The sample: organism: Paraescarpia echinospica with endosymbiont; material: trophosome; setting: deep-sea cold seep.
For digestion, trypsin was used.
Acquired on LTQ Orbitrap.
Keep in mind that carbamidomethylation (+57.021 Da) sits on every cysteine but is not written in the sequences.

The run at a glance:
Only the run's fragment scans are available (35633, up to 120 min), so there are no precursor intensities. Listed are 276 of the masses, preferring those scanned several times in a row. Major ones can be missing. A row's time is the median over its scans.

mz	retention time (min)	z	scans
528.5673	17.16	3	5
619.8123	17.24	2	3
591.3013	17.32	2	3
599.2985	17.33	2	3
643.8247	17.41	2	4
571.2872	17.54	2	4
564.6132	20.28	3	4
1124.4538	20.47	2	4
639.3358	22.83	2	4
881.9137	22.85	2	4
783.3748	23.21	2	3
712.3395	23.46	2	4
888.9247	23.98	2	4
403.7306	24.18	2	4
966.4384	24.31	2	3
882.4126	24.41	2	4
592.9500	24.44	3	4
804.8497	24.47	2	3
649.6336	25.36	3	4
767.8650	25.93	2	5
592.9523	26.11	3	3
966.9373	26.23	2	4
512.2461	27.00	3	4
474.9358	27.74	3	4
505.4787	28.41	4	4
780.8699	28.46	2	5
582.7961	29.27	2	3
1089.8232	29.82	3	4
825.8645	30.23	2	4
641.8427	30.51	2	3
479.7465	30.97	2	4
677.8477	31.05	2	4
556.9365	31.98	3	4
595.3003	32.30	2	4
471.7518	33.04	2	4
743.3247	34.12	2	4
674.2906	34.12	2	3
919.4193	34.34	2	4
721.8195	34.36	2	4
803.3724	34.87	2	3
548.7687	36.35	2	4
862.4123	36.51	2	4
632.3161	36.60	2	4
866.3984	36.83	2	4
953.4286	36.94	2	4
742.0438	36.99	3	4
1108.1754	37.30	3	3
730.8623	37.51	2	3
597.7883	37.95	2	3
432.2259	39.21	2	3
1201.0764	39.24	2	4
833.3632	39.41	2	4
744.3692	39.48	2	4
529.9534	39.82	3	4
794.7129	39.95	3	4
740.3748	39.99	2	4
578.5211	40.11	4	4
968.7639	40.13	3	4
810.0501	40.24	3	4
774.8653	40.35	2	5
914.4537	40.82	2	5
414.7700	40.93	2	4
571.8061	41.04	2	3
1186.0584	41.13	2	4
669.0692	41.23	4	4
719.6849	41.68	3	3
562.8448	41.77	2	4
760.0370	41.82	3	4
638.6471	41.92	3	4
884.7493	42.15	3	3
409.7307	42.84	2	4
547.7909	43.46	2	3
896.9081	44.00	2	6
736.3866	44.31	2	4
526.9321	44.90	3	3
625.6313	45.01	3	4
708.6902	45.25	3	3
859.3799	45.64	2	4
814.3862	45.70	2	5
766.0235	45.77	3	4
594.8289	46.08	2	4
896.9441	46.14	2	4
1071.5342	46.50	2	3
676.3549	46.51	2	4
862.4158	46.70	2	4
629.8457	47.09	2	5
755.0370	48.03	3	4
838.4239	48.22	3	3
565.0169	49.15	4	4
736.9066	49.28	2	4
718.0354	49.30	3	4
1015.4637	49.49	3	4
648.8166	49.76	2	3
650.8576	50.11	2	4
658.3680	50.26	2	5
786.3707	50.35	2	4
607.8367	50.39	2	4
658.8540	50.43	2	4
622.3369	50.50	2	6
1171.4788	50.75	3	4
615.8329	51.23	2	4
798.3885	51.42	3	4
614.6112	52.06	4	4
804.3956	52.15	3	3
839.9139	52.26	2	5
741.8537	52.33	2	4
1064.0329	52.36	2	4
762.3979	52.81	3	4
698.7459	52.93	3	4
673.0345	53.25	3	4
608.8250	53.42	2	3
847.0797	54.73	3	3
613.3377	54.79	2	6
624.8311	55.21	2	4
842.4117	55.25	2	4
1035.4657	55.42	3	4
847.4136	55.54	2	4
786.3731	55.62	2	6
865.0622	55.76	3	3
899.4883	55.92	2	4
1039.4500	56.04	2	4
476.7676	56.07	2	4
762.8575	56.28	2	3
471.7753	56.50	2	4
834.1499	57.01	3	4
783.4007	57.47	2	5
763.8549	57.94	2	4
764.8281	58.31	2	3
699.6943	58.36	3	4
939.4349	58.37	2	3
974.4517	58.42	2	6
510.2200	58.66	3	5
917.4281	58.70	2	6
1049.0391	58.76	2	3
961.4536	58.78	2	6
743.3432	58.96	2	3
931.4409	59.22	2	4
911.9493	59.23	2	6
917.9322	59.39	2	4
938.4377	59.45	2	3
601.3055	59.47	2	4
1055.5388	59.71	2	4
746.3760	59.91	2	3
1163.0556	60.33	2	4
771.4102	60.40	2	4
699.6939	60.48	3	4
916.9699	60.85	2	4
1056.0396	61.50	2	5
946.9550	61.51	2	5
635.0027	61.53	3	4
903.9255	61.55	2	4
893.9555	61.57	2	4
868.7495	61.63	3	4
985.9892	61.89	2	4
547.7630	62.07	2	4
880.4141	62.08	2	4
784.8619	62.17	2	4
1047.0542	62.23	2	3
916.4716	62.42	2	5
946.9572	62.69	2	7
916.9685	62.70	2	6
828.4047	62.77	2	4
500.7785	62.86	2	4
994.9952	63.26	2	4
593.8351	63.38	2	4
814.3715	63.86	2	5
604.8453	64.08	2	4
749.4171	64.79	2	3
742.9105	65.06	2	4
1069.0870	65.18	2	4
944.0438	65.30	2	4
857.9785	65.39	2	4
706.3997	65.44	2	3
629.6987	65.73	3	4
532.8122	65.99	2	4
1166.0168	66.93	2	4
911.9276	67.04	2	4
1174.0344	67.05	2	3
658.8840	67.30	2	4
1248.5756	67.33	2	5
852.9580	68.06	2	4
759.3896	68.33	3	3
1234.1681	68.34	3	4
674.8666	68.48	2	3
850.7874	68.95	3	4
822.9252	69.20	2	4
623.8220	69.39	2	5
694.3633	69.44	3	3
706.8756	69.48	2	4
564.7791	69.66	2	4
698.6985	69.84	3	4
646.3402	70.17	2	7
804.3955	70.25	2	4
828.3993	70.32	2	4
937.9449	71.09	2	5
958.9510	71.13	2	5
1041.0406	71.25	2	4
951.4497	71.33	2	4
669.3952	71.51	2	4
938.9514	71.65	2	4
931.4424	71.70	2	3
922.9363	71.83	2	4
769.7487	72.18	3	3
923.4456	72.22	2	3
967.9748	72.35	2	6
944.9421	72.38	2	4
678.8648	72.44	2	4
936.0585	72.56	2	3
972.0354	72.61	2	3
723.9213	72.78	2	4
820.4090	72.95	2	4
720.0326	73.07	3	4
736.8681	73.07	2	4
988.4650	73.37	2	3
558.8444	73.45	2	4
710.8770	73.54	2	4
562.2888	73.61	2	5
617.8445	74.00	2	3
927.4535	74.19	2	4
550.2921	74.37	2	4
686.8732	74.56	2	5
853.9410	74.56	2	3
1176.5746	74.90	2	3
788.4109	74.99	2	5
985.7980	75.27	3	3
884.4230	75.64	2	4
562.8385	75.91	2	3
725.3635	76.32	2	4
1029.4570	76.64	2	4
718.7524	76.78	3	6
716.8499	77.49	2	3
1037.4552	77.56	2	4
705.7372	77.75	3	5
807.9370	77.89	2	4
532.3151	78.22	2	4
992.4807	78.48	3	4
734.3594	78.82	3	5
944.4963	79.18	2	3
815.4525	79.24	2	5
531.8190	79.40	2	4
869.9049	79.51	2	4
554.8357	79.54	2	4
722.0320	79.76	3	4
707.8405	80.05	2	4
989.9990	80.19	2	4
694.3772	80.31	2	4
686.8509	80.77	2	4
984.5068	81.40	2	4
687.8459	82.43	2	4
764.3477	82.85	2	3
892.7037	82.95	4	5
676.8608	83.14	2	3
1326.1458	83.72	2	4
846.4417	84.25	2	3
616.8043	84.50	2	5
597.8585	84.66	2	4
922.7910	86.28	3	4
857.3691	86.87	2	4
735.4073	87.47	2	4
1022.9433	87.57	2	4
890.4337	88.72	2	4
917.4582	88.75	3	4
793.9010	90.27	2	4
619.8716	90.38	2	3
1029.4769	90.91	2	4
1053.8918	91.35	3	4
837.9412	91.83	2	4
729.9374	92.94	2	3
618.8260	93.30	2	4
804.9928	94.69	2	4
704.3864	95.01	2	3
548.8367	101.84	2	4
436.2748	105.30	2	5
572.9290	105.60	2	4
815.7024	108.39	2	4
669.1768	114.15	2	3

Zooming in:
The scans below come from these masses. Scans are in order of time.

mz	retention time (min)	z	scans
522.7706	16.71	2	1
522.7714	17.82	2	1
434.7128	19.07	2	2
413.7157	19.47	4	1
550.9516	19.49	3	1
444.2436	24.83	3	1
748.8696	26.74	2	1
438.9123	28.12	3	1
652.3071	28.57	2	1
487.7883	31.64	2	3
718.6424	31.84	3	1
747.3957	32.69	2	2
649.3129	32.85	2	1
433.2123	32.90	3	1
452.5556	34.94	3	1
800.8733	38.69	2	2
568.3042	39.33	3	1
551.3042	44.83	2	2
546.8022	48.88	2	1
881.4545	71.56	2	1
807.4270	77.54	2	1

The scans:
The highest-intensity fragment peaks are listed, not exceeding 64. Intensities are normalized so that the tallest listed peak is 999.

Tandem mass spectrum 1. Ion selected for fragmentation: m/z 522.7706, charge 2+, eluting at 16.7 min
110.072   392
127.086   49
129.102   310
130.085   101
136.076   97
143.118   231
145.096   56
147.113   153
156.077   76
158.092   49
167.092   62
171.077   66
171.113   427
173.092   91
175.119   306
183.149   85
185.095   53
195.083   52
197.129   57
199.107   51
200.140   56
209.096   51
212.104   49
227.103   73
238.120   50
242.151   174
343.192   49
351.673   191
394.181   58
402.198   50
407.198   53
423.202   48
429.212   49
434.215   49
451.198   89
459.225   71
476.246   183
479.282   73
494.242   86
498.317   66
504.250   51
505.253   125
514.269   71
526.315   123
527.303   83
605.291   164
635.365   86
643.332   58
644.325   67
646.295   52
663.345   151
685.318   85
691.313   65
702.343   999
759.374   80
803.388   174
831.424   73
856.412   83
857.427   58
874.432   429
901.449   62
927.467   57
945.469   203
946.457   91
Assigned peaks: 175.119 [y1], 476.246 [y4], 605.291 [y5], 702.343 [y6], 351.673 [y6^2], 803.388 [y7], 402.198 [y7^2], 874.432 [y8], 945.469 [y9], 171.113 [b2], 242.151 [b3], 343.192 [b4], 158.092 [y1-NH3], 459.225 [y4-NH3], 685.318 [y6-NH3], 856.412 [y8-H2O], 429.212 [y8-NH3^2], 927.467 [y9-H2O], 143.118 [a2], 145.096 [internal AT-CO], 173.092 [internal AT], 199.107 [internal TP], 227.103 [internal PE]
Best hit: VAATPETAER [near certain, 99%]

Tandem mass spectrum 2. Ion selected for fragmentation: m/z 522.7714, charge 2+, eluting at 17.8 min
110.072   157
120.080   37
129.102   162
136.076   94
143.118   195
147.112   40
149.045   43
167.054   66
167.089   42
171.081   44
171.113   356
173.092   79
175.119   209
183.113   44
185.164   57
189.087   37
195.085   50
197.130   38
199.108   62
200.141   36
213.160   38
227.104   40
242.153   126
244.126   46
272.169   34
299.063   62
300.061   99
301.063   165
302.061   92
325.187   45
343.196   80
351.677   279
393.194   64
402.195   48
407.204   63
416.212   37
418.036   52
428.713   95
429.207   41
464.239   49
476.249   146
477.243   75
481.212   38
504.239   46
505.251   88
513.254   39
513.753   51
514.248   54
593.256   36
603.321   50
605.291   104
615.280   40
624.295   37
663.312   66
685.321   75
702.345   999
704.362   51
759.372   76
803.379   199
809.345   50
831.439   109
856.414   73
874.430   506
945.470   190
Same precursor as scan 1. The peaks in common include scan 1's y4, y5, y6, y6^2, y7, y7^2, y8 and y9.
Assigned peaks: 175.119 [y1], 476.249 [y4], 605.291 [y5], 702.345 [y6], 351.677 [y6^2], 803.379 [y7], 402.195 [y7^2], 874.430 [y8], 945.470 [y9], 171.113 [b2], 242.153 [b3], 343.196 [b4], 685.321 [y6-NH3], 393.194 [y7-H2O^2], 856.414 [y8-H2O], 428.713 [y8-H2O^2], 429.207 [y8-NH3^2], 464.239 [y9-H2O^2], 325.187 [b4-H2O], 143.118 [a2], 514.248 [precursor-NH3^2], 173.092 [internal AT], 199.108 [internal TP], 227.104 [internal PE]
Best hit: VAATPETAER [near certain, 99%]

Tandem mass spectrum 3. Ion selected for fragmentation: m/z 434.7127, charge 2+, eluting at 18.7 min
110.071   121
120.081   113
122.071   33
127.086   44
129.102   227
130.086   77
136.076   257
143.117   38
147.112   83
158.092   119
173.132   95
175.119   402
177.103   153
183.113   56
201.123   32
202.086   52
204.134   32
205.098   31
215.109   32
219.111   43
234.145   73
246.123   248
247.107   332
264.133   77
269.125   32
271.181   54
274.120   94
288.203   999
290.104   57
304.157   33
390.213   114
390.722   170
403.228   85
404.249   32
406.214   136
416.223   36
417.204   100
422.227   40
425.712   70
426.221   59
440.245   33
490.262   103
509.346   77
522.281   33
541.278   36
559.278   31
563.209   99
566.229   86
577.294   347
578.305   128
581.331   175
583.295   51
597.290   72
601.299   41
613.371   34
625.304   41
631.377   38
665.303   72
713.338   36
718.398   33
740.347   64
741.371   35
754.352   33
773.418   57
Assigned peaks: 175.119 [y1], 288.203 [y2], 403.228 [y3], 490.262 [y4], 577.294 [y5], 158.092 [y1-NH3], 559.278 [y5-H2O], 274.120 [b2-H2O], 563.209 [b5-H2O], 264.133 [a2], 136.076 [imm Y]
Best hit: QYSSDLR [near certain, 99%]

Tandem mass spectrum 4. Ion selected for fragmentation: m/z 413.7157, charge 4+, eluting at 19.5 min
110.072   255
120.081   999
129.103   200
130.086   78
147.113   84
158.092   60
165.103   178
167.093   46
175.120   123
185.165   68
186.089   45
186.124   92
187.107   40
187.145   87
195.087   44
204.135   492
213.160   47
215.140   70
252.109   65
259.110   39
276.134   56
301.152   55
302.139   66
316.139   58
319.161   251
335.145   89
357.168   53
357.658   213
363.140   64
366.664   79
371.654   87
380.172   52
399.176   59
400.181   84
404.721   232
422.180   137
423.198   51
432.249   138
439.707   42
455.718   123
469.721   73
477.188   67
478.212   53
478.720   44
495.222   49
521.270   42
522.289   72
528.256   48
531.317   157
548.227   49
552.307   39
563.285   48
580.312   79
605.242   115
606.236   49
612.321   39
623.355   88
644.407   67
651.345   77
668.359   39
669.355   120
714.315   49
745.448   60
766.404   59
Assigned peaks: 147.113 [y1], 204.135 [y2], 319.161 [y3], 432.249 [y4], 531.317 [y5], 644.407 [y6], 745.448 [y7], 276.134 [b2], 129.103 [y1-H2O], 130.086 [y1-NH3], 186.124 [y2-H2O], 187.107 [y2-NH3], 301.152 [y3-H2O], 302.139 [y3-NH3], 651.345 [y13-NH3^2], 259.110 [b2-NH3], 495.222 [b10-H2O^2], 158.092 [internal QG-CO], 167.093 [internal GH-CO], 185.165 [internal LV-CO], 186.089 [internal QG], 187.145 [internal TL-CO], 195.087 [internal GH], 213.160 [internal LV], 215.140 [internal TL], 252.109 [internal HN], 380.172 [internal QGGH], 110.072 [imm H], 120.081 [imm F]
Best hit: FQGGHNAGHTLVIDGK picked at isotope +1 [near certain, 98%]

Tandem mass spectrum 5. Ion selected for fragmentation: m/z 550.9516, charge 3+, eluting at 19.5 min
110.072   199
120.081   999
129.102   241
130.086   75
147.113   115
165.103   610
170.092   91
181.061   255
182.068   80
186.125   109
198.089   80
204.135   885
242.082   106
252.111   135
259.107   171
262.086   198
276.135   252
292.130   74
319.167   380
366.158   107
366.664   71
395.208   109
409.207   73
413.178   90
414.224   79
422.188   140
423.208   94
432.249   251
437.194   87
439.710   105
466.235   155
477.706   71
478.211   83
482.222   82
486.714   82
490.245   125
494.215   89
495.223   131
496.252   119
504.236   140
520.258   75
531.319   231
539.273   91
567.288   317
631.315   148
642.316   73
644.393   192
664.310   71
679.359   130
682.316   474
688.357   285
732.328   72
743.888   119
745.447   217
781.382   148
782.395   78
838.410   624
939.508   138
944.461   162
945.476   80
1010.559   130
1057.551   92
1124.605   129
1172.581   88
Assigned peaks: 147.113 [y1], 204.135 [y2], 319.167 [y3], 432.249 [y4], 531.319 [y5], 644.393 [y6], 745.447 [y7], 939.508 [y9], 1010.559 [y10], 1124.605 [y11], 688.357 [y14^2], 276.135 [b2], 504.236 [b10^2], 129.102 [y1-H2O], 130.086 [y1-NH3], 186.125 [y2-H2O], 679.359 [y14-H2O^2], 743.888 [y15-NH3^2], 259.107 [b2-NH3], 495.223 [b10-H2O^2], 252.111 [internal HN], 110.072 [imm H], 120.081 [imm F]
Best hit: FQGGHNAGHTLVIDGK [near certain, 99%]

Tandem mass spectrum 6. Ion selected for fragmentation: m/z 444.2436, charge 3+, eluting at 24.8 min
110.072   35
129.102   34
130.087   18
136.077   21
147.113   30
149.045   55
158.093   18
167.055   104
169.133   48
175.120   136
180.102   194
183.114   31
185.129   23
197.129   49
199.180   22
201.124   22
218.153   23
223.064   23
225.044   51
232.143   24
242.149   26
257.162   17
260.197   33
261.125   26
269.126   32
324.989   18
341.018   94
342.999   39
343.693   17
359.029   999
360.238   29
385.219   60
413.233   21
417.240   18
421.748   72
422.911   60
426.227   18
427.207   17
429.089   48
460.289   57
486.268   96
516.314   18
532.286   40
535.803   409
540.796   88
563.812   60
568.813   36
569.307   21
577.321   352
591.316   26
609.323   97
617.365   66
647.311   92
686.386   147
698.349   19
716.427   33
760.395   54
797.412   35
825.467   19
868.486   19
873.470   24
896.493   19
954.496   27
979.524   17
Assigned peaks: 175.120 [y1], 460.289 [y4], 686.386 [y6], 343.693 [y6^2], 421.748 [y7^2], 486.268 [y8^2], 535.803 [y9^2], 609.323 [y10^2], 261.125 [b2], 158.093 [y1-NH3], 257.162 [y2-NH3], 825.467 [y7-NH3], 413.233 [y7-NH3^2], 954.496 [y8-NH3], 577.321 [y10-CH4SO^2], 197.129 [b2-CH4SO], 422.911 [precursor-CH4SO^3], 385.219 [internal VER]
Best hit: LM(+15.99)VERPESVVR [near certain, 99%]

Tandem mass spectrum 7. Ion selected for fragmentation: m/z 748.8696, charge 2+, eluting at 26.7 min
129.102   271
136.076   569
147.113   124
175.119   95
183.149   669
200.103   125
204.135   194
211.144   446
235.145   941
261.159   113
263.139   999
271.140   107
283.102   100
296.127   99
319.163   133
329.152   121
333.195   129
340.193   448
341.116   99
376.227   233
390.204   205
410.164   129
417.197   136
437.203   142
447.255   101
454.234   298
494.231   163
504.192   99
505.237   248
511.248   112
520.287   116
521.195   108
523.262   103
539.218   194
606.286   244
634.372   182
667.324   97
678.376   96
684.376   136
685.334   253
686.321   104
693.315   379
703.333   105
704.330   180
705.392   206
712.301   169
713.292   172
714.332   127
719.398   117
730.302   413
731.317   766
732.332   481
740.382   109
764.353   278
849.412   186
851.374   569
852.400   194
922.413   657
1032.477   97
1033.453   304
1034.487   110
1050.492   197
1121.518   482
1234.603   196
Assigned peaks: 147.113 [y1], 204.135 [y2], 319.163 [y3], 390.204 [y4], 505.237 [y5], 606.286 [y6], 693.315 [y7], 764.353 [y8], 851.374 [y9], 922.413 [y10], 1050.492 [y11], 1121.518 [y12], 1234.603 [y13], 667.324 [y14^2], 263.139 [b2], 376.227 [b3], 447.255 [b4], 129.102 [y1-H2O], 1032.477 [y11-H2O], 1033.453 [y11-NH3], 235.145 [a2], 200.103 [internal AQ], 271.140 [internal AQA], 136.076 [imm Y]
Best hit: YVIAQASASTDADGK [near certain, 99%]

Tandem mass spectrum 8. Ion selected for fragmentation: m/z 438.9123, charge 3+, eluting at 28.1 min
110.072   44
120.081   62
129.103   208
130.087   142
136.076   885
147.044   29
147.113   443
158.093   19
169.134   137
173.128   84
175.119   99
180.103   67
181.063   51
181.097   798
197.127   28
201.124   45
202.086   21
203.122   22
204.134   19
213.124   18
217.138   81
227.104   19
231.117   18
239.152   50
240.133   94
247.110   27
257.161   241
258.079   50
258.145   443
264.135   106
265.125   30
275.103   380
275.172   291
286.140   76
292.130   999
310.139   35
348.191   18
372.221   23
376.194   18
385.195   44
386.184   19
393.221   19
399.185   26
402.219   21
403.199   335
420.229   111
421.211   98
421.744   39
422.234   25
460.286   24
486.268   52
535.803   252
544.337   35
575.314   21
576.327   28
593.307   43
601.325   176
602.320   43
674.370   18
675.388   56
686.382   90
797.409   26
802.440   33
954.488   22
Compared with scan 6, the neutral mass is about 15.99 Da lighter. Recurring here: scan 6's y1, y4, y6, y7^2, y8^2 and y9^2. Moved by the same mass, divided by the ion's charge: scan 6's y10^2 to 601.325.
Assigned peaks: 175.119 [y1], 460.286 [y4], 686.382 [y6], 421.744 [y7^2], 486.268 [y8^2], 535.803 [y9^2], 601.325 [y10^2], 158.093 [y1-NH3], 257.161 [y2-NH3], 954.488 [y8-NH3], 217.138 [a2]
Best hit: LMVERPESVVR [very likely, 90%]

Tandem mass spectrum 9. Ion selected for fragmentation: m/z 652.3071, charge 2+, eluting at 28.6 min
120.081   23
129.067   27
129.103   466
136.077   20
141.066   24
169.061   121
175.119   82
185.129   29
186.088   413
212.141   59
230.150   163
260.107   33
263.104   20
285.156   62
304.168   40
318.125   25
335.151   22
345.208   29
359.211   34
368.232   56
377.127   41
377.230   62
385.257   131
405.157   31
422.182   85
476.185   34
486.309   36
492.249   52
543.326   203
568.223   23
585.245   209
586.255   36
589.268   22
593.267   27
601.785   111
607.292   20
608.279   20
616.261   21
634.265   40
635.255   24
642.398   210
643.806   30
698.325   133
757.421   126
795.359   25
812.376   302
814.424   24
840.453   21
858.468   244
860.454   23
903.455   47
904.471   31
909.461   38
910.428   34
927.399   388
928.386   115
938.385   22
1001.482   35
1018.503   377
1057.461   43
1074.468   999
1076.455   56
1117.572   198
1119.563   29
Assigned peaks: 175.119 [y1], 335.151 [y2], 422.182 [y3], 585.245 [y4], 698.325 [y5], 812.376 [y6], 927.399 [y7], 1074.468 [y8], 601.785 [y9^2], 230.150 [b2], 492.249 [b4], 318.125 [y2-NH3], 405.157 [y3-NH3], 568.223 [y4-NH3], 593.267 [y9-NH3^2], 212.141 [b2-H2O], 359.211 [b3-H2O], 589.268 [b5-NH3], 263.104 [internal FD], 120.081 [imm F], 136.077 [imm Y]
Best hit: TKFDNLYSCR [very likely, 90%]

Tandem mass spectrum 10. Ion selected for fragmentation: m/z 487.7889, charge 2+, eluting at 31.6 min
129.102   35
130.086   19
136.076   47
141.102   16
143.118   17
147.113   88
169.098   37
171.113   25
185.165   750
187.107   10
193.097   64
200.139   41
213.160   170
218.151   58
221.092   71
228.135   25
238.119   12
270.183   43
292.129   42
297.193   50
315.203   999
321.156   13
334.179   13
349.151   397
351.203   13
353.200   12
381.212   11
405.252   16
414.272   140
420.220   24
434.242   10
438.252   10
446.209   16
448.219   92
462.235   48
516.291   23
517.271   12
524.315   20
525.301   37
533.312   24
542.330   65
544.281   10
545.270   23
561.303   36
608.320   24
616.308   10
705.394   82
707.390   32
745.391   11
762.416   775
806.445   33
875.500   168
Assigned peaks: 147.113 [y1], 218.151 [y2], 315.203 [y3], 414.272 [y4], 542.330 [y5], 705.394 [y6], 353.200 [y6^2], 762.416 [y7], 875.500 [y8], 438.252 [y8^2], 213.160 [b2], 270.183 [b3], 561.303 [b5], 129.102 [y1-H2O], 130.086 [y1-NH3], 200.139 [y2-H2O], 297.193 [y3-H2O], 525.301 [y5-NH3], 745.391 [y7-NH3], 544.281 [b5-NH3], 185.165 [a2], 533.312 [a5], 141.102 [internal PA-CO], 143.118 [internal LG-CO], 169.098 [internal PA], 171.113 [internal LG], 193.097 [internal GY-CO], 221.092 [internal GY], 228.135 [internal QV], 292.129 [internal YQ], 334.179 [internal LGY], 349.151 [internal GYQ], 448.219 [internal GYQV], 462.235 [internal LGYQ], 136.076 [imm Y]
Best hit: VLGYQVPAK [near certain, 99%]

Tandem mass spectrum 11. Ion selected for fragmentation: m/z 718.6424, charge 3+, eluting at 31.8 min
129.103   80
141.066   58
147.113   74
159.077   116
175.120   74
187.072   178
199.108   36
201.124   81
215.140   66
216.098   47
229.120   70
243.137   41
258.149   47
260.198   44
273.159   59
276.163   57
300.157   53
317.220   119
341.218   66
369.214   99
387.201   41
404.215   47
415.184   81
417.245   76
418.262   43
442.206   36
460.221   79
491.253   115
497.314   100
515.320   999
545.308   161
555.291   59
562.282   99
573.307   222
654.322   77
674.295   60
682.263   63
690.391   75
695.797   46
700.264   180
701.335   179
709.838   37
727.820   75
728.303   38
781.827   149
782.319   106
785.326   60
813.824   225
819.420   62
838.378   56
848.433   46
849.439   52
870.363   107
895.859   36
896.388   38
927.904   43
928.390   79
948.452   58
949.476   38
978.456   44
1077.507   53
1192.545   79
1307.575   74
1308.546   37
Assigned peaks: 147.113 [y1], 404.215 [y3], 491.253 [y4], 562.282 [y5], 690.391 [y6], 819.420 [y7], 948.452 [y8], 1077.507 [y9], 1192.545 [y10], 1307.575 [y11], 785.326 [y13^2], 813.824 [y14^2], 870.363 [y15^2], 187.072 [b2], 300.157 [b3], 415.184 [b4], 129.103 [y1-H2O], 258.149 [y2-H2O], 781.827 [y14-CH4SO^2], 159.077 [a2]
Best hit: GELDLGDM(+15.99)DDEEEKASQEK [near certain, 99%]

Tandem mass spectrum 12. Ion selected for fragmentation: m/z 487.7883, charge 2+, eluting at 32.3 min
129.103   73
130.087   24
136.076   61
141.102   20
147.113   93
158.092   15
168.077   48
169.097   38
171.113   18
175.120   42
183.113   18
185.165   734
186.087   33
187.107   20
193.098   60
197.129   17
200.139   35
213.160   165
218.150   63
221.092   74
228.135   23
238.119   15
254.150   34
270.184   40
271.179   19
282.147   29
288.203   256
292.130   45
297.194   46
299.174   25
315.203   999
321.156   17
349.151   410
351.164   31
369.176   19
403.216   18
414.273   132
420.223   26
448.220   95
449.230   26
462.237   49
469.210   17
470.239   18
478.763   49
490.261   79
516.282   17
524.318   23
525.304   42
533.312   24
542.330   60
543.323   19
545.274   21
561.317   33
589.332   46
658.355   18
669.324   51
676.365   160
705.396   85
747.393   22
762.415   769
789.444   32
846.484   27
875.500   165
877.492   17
The same precursor as scan 10. Shared peaks include that scan's y1, y2, y3, y4, y5, y6, y7 and y8.
Assigned peaks: 147.113 [y1], 218.150 [y2], 315.203 [y3], 414.273 [y4], 542.330 [y5], 705.396 [y6], 762.415 [y7], 875.500 [y8], 213.160 [b2], 270.184 [b3], 129.103 [y1-H2O], 130.087 [y1-NH3], 200.139 [y2-H2O], 297.194 [y3-H2O], 525.304 [y5-NH3], 185.165 [a2], 141.102 [internal PA-CO], 169.097 [internal PA], 171.113 [internal LG], 193.098 [internal GY-CO], 197.129 [internal VP], 221.092 [internal GY], 228.135 [internal QV], 292.130 [internal YQ], 349.151 [internal GYQ], 448.220 [internal GYQV], 462.237 [internal LGYQ], 136.076 [imm Y]
Best hit: VLGYQVPAK [near certain, 99%]

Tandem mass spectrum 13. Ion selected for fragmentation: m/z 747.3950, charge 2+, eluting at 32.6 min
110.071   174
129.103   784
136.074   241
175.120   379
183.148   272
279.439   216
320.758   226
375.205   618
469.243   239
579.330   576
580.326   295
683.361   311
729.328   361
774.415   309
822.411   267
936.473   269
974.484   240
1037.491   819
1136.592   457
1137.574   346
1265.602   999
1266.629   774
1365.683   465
Assigned peaks: 175.120 [y1], 579.330 [y5], 822.411 [y8], 1037.491 [y10], 1136.592 [y11], 1265.602 [y12]
Best hit: KVEVTNAGDGSFLR picked at isotope +1 [very likely, 90%]

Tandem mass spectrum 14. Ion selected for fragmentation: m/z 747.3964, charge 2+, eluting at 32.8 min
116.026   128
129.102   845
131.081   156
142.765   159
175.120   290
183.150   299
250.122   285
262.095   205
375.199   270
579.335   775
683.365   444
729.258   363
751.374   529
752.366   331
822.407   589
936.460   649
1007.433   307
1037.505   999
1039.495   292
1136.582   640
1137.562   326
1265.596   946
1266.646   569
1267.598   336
Assigned peaks: 175.120 [y1], 579.335 [y5], 751.374 [y7], 822.407 [y8], 936.460 [y9], 1037.505 [y10], 1136.582 [y11], 1265.596 [y12]
Best hit: KVEVTNAGDGSFLR picked at isotope +1 [near certain, 99%]

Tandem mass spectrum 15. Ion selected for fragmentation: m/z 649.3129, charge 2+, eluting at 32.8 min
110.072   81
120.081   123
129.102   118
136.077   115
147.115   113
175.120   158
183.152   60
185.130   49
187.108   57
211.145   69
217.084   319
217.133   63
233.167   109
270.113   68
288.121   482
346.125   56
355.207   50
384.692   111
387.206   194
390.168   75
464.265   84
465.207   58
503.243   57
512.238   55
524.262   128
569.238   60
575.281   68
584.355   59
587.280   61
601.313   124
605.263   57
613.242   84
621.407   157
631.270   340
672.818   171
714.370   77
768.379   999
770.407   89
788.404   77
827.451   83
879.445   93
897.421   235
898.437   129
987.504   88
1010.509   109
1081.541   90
Assigned peaks: 175.120 [y1], 387.206 [y3], 524.262 [y4], 768.379 [y6], 384.692 [y6^2], 897.421 [y7], 1010.509 [y8], 1081.541 [y9], 217.084 [b2], 288.121 [b3], 270.113 [b3-H2O], 512.238 [b5-H2O], 185.130 [internal AL], 110.072 [imm H], 120.081 [imm F]
Best hit: TDALEPFHPDR [near certain, 99%]

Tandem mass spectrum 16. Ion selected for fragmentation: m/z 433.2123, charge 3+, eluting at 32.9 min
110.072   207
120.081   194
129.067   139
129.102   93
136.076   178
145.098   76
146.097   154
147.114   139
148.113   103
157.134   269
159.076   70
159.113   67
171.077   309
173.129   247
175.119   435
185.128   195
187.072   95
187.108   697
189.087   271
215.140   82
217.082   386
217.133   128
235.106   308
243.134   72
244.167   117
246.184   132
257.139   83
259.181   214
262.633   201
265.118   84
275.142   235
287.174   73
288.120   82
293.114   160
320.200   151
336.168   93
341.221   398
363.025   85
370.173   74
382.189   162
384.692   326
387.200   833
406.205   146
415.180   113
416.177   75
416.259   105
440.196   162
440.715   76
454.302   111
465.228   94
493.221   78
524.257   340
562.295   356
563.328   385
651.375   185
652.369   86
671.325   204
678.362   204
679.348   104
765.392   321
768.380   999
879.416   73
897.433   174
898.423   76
The same neutral mass as scan 15, at another charge and at about the same time. Recurring here: scan 15's b2, b3, y1, y3, y4, y6, y6^2 and y7.
Assigned peaks: 175.119 [y1], 387.200 [y3], 524.257 [y4], 262.633 [y4^2], 671.325 [y5], 336.168 [y5^2], 768.380 [y6], 384.692 [y6^2], 897.433 [y7], 217.082 [b2], 288.120 [b3], 370.173 [y3-NH3], 879.416 [y7-H2O], 189.087 [a2], 382.189 [internal PFH], 110.072 [imm H], 120.081 [imm F]
Best hit: TDALEPFHPDR [near certain, 99%]

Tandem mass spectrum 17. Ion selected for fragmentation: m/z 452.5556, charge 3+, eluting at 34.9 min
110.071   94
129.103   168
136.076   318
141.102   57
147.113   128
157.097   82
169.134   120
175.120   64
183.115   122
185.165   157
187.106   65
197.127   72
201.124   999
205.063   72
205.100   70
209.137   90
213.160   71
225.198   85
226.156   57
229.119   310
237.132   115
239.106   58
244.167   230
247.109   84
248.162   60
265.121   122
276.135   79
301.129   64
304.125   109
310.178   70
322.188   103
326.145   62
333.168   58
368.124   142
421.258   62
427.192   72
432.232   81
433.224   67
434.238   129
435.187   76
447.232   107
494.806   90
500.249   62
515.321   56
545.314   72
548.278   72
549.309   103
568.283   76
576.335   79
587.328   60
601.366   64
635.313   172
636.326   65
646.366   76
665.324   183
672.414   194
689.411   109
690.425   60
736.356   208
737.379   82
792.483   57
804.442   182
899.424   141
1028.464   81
Assigned peaks: 147.113 [y1], 310.178 [y2], 447.232 [y3], 548.278 [y4], 635.313 [y5], 736.356 [y6], 899.424 [y7], 1028.464 [y8], 229.119 [b2], 129.103 [y1-H2O], 201.124 [a2], 326.145 [internal STH], 427.192 [internal TSTH], 110.071 [imm H], 136.076 [imm Y]
Best hit: DLVEYTSTHYK [near certain, 99%]

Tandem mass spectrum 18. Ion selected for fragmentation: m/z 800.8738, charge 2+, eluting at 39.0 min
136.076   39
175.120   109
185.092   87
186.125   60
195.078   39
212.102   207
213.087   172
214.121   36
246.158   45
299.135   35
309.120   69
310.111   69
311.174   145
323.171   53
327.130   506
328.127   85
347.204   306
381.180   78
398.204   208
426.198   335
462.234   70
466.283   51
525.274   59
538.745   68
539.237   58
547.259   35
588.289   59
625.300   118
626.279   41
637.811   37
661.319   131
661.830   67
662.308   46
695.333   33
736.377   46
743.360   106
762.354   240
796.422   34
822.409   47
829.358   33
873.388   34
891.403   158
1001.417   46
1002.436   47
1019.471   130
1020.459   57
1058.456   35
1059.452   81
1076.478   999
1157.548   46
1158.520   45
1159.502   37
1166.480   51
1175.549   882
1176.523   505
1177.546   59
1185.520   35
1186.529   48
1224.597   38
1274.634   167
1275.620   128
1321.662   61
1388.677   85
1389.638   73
Assigned peaks: 175.120 [y1], 246.158 [y2], 347.204 [y3], 462.234 [y4], 625.300 [y5], 762.354 [y6], 891.403 [y7], 1019.471 [y8], 1076.478 [y9], 538.745 [y9^2], 1175.549 [y10], 1274.634 [y11], 637.811 [y11^2], 1388.677 [y12], 743.360 [y13^2], 213.087 [b2], 327.130 [b3], 426.198 [b4], 525.274 [b5], 873.388 [y7-H2O], 1002.436 [y8-NH3], 1058.456 [y9-H2O], 1059.452 [y9-NH3], 1157.548 [y10-H2O], 1158.520 [y10-NH3], 195.078 [b2-H2O], 309.120 [b3-H2O], 185.092 [a2], 299.135 [a3], 398.204 [a4], 186.125 [internal NV-CO], 212.102 [internal PN], 214.121 [internal NV], 311.174 [internal PNV], 136.076 [imm Y]
Best hit: DPNVVGQEHYDTAR [near certain, 99%]

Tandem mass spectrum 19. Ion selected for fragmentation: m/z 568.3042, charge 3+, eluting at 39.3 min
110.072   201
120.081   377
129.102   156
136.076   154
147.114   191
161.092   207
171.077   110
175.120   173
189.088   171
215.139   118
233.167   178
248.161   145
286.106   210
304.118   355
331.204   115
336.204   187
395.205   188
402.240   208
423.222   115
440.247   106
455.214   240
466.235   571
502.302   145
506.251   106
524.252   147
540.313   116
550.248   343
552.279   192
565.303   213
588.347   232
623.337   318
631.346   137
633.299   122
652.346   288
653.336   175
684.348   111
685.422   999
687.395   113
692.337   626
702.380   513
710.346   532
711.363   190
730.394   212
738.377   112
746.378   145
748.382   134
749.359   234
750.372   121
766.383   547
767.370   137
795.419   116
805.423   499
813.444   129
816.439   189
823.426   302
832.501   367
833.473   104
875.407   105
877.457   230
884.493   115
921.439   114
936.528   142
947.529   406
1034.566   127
Assigned peaks: 147.114 [y1], 248.161 [y2], 466.235 [y4], 565.303 [y5], 652.346 [y6], 766.383 [y7], 336.204 [b3], 552.279 [b5], 710.346 [b7], 823.426 [b8], 936.528 [b9], 129.102 [y1-H2O], 402.240 [y4-CH4SO], 702.380 [y7-CH4SO], 749.359 [y7-NH3], 692.337 [b7-H2O], 805.423 [b8-H2O], 110.072 [imm H]
Best hit: VVHSEASLLNSVAM(+15.99)TK picked at isotope +1 [near certain, 99%]

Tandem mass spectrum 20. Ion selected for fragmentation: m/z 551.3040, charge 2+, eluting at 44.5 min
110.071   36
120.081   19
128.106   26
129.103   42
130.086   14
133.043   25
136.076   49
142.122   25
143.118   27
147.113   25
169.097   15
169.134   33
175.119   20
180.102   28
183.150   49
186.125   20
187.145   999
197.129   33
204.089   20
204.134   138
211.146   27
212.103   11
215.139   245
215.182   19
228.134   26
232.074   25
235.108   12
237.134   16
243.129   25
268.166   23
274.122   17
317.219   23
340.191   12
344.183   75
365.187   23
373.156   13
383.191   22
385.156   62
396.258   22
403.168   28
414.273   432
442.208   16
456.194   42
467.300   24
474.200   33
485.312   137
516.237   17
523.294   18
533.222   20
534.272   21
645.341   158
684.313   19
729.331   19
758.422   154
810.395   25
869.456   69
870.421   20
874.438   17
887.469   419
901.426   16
Assigned peaks: 147.113 [y1], 204.134 [y2], 317.219 [y3], 414.273 [y4], 485.312 [y5], 645.341 [y6], 758.422 [y7], 887.469 [y8], 215.139 [b2], 344.183 [b3], 129.103 [y1-H2O], 130.086 [y1-NH3], 186.125 [y2-H2O], 396.258 [y4-H2O], 869.456 [y8-H2O], 197.129 [b2-H2O], 187.145 [a2], 169.097 [internal AP], 183.150 [internal PI-CO], 211.146 [internal PI], 232.074 [internal CA], 268.166 [internal PIG], 274.122 [internal LC], 385.156 [internal ELC-H2O], 403.168 [internal ELC], 474.200 [internal ELCA], 133.043 [imm C(cam)]
Best hit: TIELCAPIGK [near certain, 99%]

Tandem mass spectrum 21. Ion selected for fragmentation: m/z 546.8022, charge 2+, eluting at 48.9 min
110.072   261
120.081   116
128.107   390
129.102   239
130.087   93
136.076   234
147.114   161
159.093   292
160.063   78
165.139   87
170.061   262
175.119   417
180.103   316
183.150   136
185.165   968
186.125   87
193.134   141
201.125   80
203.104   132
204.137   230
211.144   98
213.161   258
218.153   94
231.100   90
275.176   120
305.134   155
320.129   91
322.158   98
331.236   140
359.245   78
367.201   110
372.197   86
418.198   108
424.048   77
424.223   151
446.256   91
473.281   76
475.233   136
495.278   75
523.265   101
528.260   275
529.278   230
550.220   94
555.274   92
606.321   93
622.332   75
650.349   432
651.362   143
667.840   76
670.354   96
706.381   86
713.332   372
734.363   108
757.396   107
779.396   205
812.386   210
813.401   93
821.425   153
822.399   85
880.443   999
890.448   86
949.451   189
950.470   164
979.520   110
Assigned peaks: 147.114 [y1], 218.153 [y2], 331.236 [y3], 446.256 [y4], 650.349 [y6], 779.396 [y7], 880.443 [y8], 979.520 [y9], 213.161 [b2], 129.102 [y1-H2O], 130.087 [y1-NH3], 201.125 [y2-NH3], 185.165 [a2], 120.081 [imm F]
Best hit: LVTEGFDLAK [near certain, 99%]

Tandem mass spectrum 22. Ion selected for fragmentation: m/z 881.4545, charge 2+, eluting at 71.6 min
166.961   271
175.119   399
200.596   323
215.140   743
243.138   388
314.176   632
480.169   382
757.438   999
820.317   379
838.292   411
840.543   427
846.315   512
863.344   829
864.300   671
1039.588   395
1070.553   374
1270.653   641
Assigned peaks: 175.119 [y1], 757.438 [y7], 243.138 [b2], 314.176 [b3], 1270.653 [y12-CH4SO], 215.140 [a2]
Best hit: EIAIAETEM(+15.99)PGLMALR picked at isotope +1 [long shot, 30%] or anything else [likely, 70%]

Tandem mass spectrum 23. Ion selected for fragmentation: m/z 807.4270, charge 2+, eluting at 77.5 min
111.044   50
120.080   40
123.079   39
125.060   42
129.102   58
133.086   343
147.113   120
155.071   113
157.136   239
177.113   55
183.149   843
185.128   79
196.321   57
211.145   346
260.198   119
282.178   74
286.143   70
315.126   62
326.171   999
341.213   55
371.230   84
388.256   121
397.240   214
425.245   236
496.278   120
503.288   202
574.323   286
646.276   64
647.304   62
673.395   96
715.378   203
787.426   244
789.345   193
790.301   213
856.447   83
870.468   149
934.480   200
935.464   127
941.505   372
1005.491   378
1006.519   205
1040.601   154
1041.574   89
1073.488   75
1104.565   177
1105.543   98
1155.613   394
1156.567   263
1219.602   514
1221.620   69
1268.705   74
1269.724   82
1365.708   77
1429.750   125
Assigned peaks: 147.113 [y1], 260.198 [y2], 388.256 [y3], 503.288 [y4], 574.323 [y5], 673.395 [y6], 787.426 [y7], 934.480 [y8], 1005.491 [y9], 1104.565 [y10], 1219.602 [y11], 1429.750 [y13], 715.378 [y13^2], 185.128 [b2], 282.178 [b3], 129.102 [y1-H2O], 371.230 [y3-NH3], 870.468 [y8-CH4SO], 941.505 [y9-CH4SO], 1155.613 [y11-CH4SO], 157.136 [a2], 286.143 [internal DVA], 326.171 [internal PID], 425.245 [internal PIDV], 496.278 [internal PIDVA]
Best hit: AIPIDVAM(+15.99)NVADQLK [very likely, 90%]

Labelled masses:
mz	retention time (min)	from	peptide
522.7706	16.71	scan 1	VAATPETAER
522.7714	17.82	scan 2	VAATPETAER
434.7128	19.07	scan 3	QYSSDLR
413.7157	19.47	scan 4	FQGGHNAGHTLVIDGK picked at isotope +1
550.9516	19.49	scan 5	FQGGHNAGHTLVIDGK
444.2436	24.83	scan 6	LM(+15.99)VERPESVVR
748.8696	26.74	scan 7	YVIAQASASTDADGK
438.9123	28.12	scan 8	LMVERPESVVR
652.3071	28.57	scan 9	TKFDNLYSCR
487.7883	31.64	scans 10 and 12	VLGYQVPAK
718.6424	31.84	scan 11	GELDLGDM(+15.99)DDEEEKASQEK
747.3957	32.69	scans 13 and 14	KVEVTNAGDGSFLR picked at isotope +1
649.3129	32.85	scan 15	TDALEPFHPDR
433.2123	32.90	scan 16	TDALEPFHPDR
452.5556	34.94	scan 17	DLVEYTSTHYK
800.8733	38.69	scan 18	DPNVVGQEHYDTAR
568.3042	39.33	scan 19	VVHSEASLLNSVAM(+15.99)TK picked at isotope +1
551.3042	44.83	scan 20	TIELCAPIGK
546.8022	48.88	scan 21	LVTEGFDLAK
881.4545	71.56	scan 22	EIAIAETEM(+15.99)PGLMALR picked at isotope +1 (only a guess)
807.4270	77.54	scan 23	AIPIDVAM(+15.99)NVADQLK